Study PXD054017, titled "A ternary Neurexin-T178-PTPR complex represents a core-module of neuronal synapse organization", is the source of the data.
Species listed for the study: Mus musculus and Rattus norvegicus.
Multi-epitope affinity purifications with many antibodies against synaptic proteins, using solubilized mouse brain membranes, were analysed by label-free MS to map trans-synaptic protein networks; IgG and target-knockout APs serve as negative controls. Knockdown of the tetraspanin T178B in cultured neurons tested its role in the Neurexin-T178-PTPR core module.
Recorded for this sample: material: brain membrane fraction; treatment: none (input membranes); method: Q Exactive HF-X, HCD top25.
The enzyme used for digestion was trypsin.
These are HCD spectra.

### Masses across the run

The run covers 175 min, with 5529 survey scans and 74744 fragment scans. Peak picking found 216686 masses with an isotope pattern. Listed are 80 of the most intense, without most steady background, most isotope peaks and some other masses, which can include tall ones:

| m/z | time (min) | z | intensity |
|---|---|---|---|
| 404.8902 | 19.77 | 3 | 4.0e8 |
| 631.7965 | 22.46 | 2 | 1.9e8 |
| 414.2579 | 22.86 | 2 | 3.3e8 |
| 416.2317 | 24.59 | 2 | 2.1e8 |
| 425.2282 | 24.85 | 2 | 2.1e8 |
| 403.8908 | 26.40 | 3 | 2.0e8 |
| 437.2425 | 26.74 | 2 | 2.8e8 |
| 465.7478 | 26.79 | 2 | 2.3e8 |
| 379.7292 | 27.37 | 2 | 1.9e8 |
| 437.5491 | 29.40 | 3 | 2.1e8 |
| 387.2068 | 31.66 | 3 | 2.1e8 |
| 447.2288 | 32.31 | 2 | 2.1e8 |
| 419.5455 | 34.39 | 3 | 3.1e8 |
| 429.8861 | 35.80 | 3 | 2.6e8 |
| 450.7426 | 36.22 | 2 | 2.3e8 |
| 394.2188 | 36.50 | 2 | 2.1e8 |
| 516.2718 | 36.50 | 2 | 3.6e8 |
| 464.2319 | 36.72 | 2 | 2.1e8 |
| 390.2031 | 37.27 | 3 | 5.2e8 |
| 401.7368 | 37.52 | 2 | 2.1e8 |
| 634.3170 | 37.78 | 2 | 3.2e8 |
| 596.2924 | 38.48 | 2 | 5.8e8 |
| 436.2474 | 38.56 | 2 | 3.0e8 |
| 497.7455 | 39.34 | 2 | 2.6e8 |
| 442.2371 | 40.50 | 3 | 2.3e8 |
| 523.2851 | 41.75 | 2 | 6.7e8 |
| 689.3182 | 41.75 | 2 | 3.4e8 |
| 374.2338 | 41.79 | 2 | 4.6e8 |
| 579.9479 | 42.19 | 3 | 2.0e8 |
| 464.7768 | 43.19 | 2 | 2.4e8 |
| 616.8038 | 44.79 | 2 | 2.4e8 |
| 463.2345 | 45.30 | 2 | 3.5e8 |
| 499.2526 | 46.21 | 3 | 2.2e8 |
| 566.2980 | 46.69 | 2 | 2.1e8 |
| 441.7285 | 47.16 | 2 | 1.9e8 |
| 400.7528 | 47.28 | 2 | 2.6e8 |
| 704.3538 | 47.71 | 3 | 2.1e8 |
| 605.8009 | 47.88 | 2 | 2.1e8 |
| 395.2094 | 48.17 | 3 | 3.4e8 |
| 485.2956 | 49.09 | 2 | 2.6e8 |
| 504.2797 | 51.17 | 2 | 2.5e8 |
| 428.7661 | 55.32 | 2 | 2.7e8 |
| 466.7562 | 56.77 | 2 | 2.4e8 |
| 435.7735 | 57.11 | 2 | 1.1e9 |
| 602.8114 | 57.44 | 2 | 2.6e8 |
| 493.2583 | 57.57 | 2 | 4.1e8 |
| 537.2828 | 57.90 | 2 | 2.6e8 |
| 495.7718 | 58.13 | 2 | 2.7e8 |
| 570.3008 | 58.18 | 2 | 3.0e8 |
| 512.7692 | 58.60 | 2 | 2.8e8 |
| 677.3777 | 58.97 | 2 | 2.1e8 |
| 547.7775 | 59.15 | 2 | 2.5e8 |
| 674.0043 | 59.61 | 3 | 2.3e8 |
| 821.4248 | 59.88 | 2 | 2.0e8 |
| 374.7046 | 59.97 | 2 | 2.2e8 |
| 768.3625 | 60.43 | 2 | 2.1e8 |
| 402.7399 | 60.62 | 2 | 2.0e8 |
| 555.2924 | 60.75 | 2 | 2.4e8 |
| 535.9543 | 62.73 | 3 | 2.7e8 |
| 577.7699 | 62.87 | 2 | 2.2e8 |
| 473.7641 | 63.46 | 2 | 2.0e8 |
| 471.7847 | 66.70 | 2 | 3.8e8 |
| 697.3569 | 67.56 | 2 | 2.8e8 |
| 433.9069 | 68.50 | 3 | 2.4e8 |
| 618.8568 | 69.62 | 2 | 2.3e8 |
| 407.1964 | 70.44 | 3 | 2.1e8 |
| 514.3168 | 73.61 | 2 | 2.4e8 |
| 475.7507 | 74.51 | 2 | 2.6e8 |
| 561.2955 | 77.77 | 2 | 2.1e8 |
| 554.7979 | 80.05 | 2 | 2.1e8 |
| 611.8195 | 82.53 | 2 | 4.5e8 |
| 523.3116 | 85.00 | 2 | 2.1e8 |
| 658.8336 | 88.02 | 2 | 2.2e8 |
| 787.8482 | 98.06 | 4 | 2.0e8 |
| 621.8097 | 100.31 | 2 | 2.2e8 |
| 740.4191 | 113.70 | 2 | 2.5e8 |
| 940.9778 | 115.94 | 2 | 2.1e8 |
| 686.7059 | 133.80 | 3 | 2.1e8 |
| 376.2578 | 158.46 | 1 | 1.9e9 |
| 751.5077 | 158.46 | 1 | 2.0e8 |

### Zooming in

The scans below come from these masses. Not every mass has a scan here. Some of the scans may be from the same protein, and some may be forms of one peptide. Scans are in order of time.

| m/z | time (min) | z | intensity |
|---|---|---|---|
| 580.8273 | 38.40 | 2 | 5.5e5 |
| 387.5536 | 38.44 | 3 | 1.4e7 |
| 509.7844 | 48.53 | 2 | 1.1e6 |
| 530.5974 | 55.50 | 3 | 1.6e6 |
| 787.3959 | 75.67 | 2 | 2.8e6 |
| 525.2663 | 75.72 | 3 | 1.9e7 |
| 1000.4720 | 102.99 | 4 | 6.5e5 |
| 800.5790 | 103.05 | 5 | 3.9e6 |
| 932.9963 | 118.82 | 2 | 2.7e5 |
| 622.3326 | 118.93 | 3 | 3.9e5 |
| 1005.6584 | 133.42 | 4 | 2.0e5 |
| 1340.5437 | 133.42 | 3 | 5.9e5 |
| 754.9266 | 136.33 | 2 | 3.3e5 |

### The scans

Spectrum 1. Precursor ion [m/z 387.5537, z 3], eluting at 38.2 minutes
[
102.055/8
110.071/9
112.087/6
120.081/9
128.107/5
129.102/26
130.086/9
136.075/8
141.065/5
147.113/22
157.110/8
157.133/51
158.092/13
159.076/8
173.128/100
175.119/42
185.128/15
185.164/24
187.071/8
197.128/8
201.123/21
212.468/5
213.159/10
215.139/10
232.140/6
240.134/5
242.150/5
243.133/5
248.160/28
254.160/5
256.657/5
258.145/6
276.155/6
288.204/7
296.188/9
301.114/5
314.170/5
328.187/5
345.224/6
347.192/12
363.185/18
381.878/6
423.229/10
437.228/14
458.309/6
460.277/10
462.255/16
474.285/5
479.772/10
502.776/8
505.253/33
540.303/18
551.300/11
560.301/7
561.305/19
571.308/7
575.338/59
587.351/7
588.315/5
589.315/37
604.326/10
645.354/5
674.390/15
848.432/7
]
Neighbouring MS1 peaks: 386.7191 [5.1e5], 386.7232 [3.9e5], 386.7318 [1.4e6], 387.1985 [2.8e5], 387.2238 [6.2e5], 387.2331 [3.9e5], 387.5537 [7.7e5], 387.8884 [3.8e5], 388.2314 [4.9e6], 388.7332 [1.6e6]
Peak labels: 175.119 = y1, 288.204 = y2, 505.253 = y4, 604.326 = y5, 848.432 = y7, 502.776 = y8^2, 157.110 = b2^2, 437.228 = b7^2, 158.092 = y1-NH3, 296.188 = b2-NH3, 540.303 = b4-NH3, 381.878 = precursor-NH3^3, 112.087 = imm R-NH3, 120.081 = imm F
Peptide call: RRPFVGC(+57.02)LR
Match confidence: confident, 99%
Protein: Contactin-associated protein 1 (Cntnap1, O54991)

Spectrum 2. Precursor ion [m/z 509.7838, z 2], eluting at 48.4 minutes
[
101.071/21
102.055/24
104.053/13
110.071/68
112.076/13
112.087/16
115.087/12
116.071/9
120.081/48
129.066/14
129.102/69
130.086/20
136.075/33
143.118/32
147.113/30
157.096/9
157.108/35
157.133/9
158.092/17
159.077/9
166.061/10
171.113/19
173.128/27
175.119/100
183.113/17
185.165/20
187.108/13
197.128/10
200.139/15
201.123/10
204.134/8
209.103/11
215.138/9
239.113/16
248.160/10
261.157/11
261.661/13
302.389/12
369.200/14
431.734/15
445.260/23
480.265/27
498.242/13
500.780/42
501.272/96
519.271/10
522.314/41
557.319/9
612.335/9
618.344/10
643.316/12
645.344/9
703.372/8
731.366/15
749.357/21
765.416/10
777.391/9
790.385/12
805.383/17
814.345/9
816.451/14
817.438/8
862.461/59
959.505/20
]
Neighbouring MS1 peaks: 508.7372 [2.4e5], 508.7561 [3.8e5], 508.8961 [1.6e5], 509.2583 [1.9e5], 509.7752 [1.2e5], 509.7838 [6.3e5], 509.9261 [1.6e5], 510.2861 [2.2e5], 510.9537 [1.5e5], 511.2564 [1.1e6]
Peak labels: 175.119 = y1, 519.271 = y4, 618.344 = y5, 862.461 = y7, 431.734 = y7^2, 557.319 = b5, 731.366 = b6, 157.108 = y1-H2O, 158.092 = y1-NH3, 703.372 = a6, 500.780 = precursor-H2O^2, 501.272 = precursor-NH3^2, 112.087 = imm R-NH3, 120.081 = imm F
Peptide call: RPFVGC(+71.04)LR
Match confidence: probable, 90%
Protein: Contactin-associated protein 1 (Cntnap1, O54991)

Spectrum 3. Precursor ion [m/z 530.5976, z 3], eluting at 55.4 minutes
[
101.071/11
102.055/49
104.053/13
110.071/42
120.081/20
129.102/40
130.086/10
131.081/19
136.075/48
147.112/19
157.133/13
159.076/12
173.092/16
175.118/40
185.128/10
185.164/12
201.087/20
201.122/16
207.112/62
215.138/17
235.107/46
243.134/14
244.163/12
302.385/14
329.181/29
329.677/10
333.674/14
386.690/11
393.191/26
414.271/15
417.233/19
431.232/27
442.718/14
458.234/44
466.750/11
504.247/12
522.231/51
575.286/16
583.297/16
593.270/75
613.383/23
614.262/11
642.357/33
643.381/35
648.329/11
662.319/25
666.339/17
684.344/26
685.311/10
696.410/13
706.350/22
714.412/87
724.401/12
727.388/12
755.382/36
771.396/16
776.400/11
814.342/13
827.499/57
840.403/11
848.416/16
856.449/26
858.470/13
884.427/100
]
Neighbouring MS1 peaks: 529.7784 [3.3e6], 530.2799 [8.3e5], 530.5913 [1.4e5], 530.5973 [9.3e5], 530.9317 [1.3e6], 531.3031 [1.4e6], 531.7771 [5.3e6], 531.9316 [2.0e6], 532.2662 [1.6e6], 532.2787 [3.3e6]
Peak labels: 175.118 = y1, 393.191 = y3, 522.231 = y4, 593.270 = y5, 706.350 = y6, 504.247 = y9^2, 583.297 = b5, 684.344 = b6, 755.382 = b7, 884.427 = b8, 442.718 = b8^2, 458.234 = y4-CH4SO, 642.357 = y6-CH4SO, 771.396 = y7-CH4SO, 666.339 = b6-H2O, 333.674 = b6-H2O^2, 727.388 = a7, 102.055 = imm E, 104.053 = imm M
Peptide call: TPRPMTAELAEAM(+15.99)R
Match confidence: confident, 99%
Protein: Contactin-associated protein 1 (Cntnap1, O54991)

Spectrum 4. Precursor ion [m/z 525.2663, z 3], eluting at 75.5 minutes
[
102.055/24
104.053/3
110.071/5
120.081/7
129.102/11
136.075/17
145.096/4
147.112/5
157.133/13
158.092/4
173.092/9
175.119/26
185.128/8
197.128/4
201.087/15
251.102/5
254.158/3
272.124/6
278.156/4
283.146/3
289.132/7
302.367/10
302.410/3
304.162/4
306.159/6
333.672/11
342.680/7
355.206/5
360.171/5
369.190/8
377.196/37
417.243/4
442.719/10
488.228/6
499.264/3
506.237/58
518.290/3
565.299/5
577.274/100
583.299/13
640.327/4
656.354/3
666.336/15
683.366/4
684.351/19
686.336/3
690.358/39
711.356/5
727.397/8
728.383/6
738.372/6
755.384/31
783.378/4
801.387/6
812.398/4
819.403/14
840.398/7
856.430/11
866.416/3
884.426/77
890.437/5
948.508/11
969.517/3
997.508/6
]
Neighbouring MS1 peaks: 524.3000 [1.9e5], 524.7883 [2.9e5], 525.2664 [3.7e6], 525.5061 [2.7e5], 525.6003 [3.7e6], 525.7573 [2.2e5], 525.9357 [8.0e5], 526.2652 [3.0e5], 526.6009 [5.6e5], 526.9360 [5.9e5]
Compared with scan 3, this peptide measures about 15.99 Da lighter. Recurring here: that scan's b5, b6, b7, b8, b8^2 and y1. Shifted by that mass: scan 3's y3 to 377.196, y4 to 506.237, y5 to 577.274, y6 to 690.358.
Peak labels: 175.119 = y1, 306.159 = y2, 377.196 = y3, 506.237 = y4, 577.274 = y5, 690.358 = y6, 819.403 = y7, 890.437 = y8, 355.206 = b3, 583.299 = b5, 684.351 = b6, 342.680 = b6^2, 755.384 = b7, 884.426 = b8, 442.719 = b8^2, 997.508 = b9, 499.264 = b9^2, 158.092 = y1-NH3, 360.171 = y3-NH3, 488.228 = y4-H2O, 801.387 = y7-H2O, 283.146 = b5-H2O^2, 666.336 = b6-H2O, 333.672 = b6-H2O^2, 369.190 = b7-H2O^2, 866.416 = b8-H2O, 656.354 = a6, 727.397 = a7, 856.430 = a8, 969.517 = a9, 145.096 = int. TA-CO, 157.133 = int. LA-CO, 173.092 = int. TA, 185.128 = int. LA, 201.087 = int. AE, 254.158 = int. PR, 272.124 = int. AEA, 102.055 = imm E, 104.053 = imm M
Peptide call: TPRPMTAELAEAMR
Match confidence: confident, 99%
Protein: Contactin-associated protein 1 (Cntnap1, O54991)

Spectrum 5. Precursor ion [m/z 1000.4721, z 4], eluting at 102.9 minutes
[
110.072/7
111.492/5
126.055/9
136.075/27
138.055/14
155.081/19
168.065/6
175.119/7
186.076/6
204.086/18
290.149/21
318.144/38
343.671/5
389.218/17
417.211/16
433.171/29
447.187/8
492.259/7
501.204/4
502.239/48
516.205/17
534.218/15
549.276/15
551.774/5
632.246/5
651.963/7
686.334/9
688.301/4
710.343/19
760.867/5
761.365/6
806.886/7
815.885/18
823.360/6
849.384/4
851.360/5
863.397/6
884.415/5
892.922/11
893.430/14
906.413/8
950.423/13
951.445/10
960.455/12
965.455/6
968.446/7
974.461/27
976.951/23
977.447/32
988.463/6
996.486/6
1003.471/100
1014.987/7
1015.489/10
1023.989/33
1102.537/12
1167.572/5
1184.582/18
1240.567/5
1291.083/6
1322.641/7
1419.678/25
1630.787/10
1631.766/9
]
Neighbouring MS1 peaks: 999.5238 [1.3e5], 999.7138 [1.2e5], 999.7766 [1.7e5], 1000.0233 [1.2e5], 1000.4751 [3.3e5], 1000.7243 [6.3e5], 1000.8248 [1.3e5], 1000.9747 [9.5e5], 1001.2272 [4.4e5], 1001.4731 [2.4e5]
Peak labels: 175.119 = y1, 492.259 = y4, 549.276 = y5, 686.334 = y6, 343.671 = y6^2, 906.413 = y8, 1003.471 = y9, 502.239 = y9^2, 1102.537 = y10, 551.774 = y10^2, 1419.678 = y13, 710.343 = y13^2, 760.867 = y14^2, 976.951 = y18^2, 501.204 = b4, 632.246 = b5, 988.463 = b8, 1184.582 = b10, 815.885 = b14^2, 892.922 = b16^2, 974.461 = b17^2, 1023.989 = b18^2, 1240.567 = y23-H2O^2, 806.886 = b14-H2O^2, 884.415 = b16-NH3^2, 965.455 = b17-H2O^2, 1014.987 = b18-H2O^2, 155.081 = int. PG, 318.144 = int. PGY, 417.211 = int. VPGY, 433.171 = int. PGYD, 447.187 = int. PGYE, 534.218 = int. PGYDT, 110.072 = imm H, 136.075 = imm Y, 761.365 = y14^2 isotope, 893.430 = b16^2 isotope, 977.447 = y18^2 isotope, 1015.489 = b18-H2O^2 isotope
Peptide call: EFSHMLSRPVPGYEPGYVPGYDTPGYVPGYHGPGYR
Match confidence: confident, 99%
Protein: Contactin-associated protein 1 (Cntnap1, O54991)

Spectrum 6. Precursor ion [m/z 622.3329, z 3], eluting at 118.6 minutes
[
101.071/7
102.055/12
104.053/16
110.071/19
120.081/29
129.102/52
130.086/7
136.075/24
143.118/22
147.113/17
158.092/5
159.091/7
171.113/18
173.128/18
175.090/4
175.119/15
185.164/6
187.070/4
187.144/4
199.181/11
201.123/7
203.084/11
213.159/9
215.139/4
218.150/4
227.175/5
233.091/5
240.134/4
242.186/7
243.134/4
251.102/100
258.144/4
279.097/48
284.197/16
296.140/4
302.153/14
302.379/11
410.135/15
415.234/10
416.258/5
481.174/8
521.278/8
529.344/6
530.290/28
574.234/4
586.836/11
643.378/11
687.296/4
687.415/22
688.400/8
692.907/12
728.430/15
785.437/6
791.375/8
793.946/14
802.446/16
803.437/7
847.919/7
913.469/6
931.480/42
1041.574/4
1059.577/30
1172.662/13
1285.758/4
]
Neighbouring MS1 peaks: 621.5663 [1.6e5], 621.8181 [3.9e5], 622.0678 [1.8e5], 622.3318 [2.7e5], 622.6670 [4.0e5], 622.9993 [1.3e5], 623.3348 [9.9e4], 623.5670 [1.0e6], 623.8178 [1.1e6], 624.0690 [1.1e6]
Peak labels: 175.119 = y1, 416.258 = y3, 529.344 = y4, 687.415 = y6, 802.446 = y7, 931.480 = y8, 1059.577 = y9, 530.290 = y9^2, 1172.662 = y10, 586.836 = y10^2, 1285.758 = y11, 643.378 = y11^2, 692.907 = y12^2, 728.430 = y13^2, 793.946 = y14^2, 279.097 = b2, 410.135 = b3, 481.174 = b4, 158.092 = y1-NH3, 913.469 = y8-H2O, 1041.574 = y9-H2O, 521.278 = y9-H2O^2, 251.102 = a2, 143.118 = int. AV-CO, 171.113 = int. AV, 175.090 = int. MA-CO, 185.164 = int. VL-CO, 187.144 = int. TL-CO, 199.181 = int. LI-CO, 203.084 = int. MA, 213.159 = int. VL, 215.139 = int. TL, 227.175 = int. LI, 240.134 = int. KE-H2O, 242.186 = int. IK, 258.144 = int. KE, 284.197 = int. AVL, 302.153 = int. MAV, 415.234 = int. MAVL, 101.071 = imm Q, 102.055 = imm E, 104.053 = imm M, 136.075 = imm Y, 803.437 = y7 isotope
Peptide call: DYMAVLIKEDGTLQLR
Match confidence: confident, 99%
Protein: Contactin-associated protein 1 (Cntnap1, O54991)

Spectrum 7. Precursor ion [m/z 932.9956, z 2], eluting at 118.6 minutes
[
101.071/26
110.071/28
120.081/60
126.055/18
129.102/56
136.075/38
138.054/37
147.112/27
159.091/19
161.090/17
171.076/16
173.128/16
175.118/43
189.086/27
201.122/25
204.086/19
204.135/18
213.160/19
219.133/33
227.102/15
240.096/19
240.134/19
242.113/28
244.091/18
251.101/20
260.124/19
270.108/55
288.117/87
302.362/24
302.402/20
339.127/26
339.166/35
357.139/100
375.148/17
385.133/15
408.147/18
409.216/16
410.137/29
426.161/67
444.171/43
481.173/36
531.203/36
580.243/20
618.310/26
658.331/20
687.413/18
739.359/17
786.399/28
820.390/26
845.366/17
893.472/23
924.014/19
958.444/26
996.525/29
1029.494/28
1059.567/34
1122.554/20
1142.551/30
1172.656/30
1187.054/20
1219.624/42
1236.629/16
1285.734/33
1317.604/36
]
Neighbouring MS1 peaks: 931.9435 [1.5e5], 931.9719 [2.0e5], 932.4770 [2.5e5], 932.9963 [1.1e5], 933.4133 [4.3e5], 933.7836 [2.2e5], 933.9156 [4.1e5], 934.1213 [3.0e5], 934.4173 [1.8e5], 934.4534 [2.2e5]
Same neutral mass as scan 6, at another charge and at about the same time. The peaks in common include scan 6's b3, b4, y1, y6, y9, y10 and y11.
Peak labels: 175.118 = y1, 687.413 = y6, 1059.567 = y9, 1172.656 = y10, 1285.734 = y11, 410.137 = b3, 481.173 = b4, 580.243 = b5, 251.101 = a2, 101.071 = imm Q, 136.075 = imm Y
Peptide call: DYMAVLIKEDGTLQLR
Match confidence: confident, 99%
Protein: Contactin-associated protein 1 (Cntnap1, O54991)

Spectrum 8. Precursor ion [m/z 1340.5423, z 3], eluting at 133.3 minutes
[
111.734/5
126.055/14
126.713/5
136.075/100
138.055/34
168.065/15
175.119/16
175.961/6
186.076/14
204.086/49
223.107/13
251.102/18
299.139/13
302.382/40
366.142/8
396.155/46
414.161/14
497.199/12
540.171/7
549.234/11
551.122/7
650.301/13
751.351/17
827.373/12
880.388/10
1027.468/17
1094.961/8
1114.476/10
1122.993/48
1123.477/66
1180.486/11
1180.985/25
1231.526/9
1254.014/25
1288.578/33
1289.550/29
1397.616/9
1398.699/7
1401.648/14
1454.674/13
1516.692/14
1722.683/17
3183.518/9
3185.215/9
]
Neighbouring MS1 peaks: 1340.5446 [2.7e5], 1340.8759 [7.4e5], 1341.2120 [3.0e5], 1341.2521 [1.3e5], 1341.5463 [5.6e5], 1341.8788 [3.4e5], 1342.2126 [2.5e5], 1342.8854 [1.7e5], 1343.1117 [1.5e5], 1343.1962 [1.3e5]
Peak labels: 175.119 = y1, 650.301 = y5, 751.351 = y6, 880.388 = y7, 1027.468 = y8, 1231.526 = y10, 1288.578 = y11, 1401.648 = y12, 1516.692 = y13, 827.373 = y14^2, 1122.993 = y19^2, 1180.486 = y20^2, 1254.014 = y21^2, 1289.550 = y22^2, 251.102 = b2, 414.161 = b3, 1114.476 = y19-NH3^2, 396.155 = b3-H2O, 223.107 = a2, 540.171 = int. YTC(+57.02)D, 551.122 = int. C(+57.02)DC(+57.02)D, 136.075 = imm Y, 1123.477 = y19^2 isotope, 1180.985 = y20^2 isotope
Peptide call: YSYYTC(+57.02)DC(+57.02)DLTAFDGPYC(+57.02)NHDIGGFFETGTWMR
Match confidence: confident, 99%
Protein: Contactin-associated protein 1 (Cntnap1, O54991)

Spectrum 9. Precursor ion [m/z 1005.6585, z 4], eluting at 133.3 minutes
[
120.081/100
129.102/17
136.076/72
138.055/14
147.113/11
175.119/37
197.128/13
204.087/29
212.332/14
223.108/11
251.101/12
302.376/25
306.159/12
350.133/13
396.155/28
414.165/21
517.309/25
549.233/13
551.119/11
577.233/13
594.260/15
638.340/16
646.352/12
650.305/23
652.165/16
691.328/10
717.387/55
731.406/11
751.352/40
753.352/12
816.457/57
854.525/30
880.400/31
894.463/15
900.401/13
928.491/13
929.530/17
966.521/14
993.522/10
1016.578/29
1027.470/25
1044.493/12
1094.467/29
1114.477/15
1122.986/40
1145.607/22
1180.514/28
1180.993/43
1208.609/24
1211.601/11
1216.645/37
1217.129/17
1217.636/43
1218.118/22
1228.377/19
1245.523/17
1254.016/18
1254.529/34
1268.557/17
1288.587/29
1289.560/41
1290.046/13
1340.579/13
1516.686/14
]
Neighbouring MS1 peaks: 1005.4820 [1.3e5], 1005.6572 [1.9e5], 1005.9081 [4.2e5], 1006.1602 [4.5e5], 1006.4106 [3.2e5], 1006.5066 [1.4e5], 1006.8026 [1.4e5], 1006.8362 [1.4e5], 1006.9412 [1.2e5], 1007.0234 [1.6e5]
Same neutral mass as scan 8, at another charge and at about the same time. Shared peaks include scan 8's y6, y7, y8, y11, y13, y19^2, y21^2 and y22^2.
Peak labels: 175.119 = y1, 306.159 = y2, 650.305 = y5, 751.352 = y6, 880.400 = y7, 1027.470 = y8, 1288.587 = y11, 1516.686 = y13, 1094.467 = y18^2, 1122.986 = y19^2, 1180.514 = y20^2, 1254.016 = y21^2, 1289.560 = y22^2, 251.101 = b2, 414.165 = b3, 577.233 = b4, 1228.377 = b9, 1114.477 = y19-NH3^2, 1245.523 = y21-NH3^2, 396.155 = b3-H2O, 223.108 = a2, 549.233 = a4, 551.119 = int. C(+57.02)DC(+57.02)D, 120.081 = imm F, 136.076 = imm Y, 1254.529 = y21^2 isotope, 1290.046 = y22^2 isotope
Peptide call: YSYYTC(+57.02)DC(+57.02)DLTAFDGPYC(+57.02)NHDIGGFFETGTWMR
Match confidence: confident, 99%
Protein: Contactin-associated protein 1 (Cntnap1, O54991)

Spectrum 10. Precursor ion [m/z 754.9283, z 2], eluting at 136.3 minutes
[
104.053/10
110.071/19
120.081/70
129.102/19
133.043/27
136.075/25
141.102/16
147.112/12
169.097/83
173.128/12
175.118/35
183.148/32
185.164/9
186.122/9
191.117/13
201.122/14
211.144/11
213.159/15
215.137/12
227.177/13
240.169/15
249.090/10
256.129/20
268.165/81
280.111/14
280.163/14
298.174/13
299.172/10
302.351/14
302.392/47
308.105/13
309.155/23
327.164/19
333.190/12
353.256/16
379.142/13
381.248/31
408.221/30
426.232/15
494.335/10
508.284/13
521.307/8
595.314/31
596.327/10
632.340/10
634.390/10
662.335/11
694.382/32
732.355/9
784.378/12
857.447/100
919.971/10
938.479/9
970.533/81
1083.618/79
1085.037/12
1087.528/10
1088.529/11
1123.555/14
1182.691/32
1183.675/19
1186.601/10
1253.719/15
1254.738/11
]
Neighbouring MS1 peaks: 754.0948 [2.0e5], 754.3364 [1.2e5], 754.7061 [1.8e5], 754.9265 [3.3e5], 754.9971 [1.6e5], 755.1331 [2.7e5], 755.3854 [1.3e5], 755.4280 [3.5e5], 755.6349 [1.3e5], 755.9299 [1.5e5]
Peak labels: 175.118 = y1, 508.284 = y4, 595.314 = y5, 694.382 = y6, 857.447 = y7, 970.533 = y8, 1083.618 = y9, 1182.691 = y10, 1253.719 = y11, 256.129 = b3, 327.164 = b4, 426.232 = b5, 309.155 = b4-H2O, 408.221 = b5-H2O, 521.307 = b6-H2O, 634.390 = b7-H2O, 299.172 = a4, 141.102 = int. AP-CO, 169.097 = int. AP, 185.164 = int. VL-CO, 213.159 = int. VL, 227.177 = int. LL, 268.165 = int. PAV, 381.248 = int. PAVL, 494.335 = int. PAVLL, 120.081 = imm F, 136.075 = imm Y, 596.327 = y5 isotope, 1183.675 = y10 isotope, 1254.738 = y11 isotope
Peptide call: SAPAVLLYVSSFVR
Match confidence: confident, 99%
Protein: Contactin-associated protein 1 (Cntnap1, O54991)

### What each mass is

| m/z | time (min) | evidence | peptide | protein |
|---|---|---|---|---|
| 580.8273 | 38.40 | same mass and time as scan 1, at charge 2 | RRPFVGC(+57.02)LR | Cntnap1 |
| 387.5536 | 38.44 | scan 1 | RRPFVGC(+57.02)LR | Cntnap1 |
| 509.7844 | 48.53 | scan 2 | RPFVGC(+71.04)LR | Cntnap1 |
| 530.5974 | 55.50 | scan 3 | TPRPMTAELAEAM(+15.99)R | Cntnap1 |
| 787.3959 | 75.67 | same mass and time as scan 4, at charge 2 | TPRPMTAELAEAMR | Cntnap1 |
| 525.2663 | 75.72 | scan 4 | TPRPMTAELAEAMR | Cntnap1 |
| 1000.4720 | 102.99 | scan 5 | EFSHMLSRPVPGYEPGYVPGYDTPGYVPGYHGPGYR | Cntnap1 |
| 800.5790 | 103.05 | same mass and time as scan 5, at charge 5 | EFSHMLSRPVPGYEPGYVPGYDTPGYVPGYHGPGYR | Cntnap1 |
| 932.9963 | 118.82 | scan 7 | DYMAVLIKEDGTLQLR | Cntnap1 |
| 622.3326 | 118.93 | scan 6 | DYMAVLIKEDGTLQLR | Cntnap1 |
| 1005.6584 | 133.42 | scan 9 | YSYYTC(+57.02)DC(+57.02)DLTAFDGPYC(+57.02)NHDIGGFFETGTWMR | Cntnap1 |
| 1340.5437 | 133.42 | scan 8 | YSYYTC(+57.02)DC(+57.02)DLTAFDGPYC(+57.02)NHDIGGFFETGTWMR | Cntnap1 |
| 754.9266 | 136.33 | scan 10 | SAPAVLLYVSSFVR | Cntnap1 |

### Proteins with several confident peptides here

- Scans 1, 2, 3, 4, 5, 6, 7, 8, 9 and 10: 7 peptides of Contactin-associated protein 1 (Cntnap1, O54991). These scans cover residues 925-933, 979-1011, 1024-1059, 1093-1122 and 1228-1241 of its 1385 residues.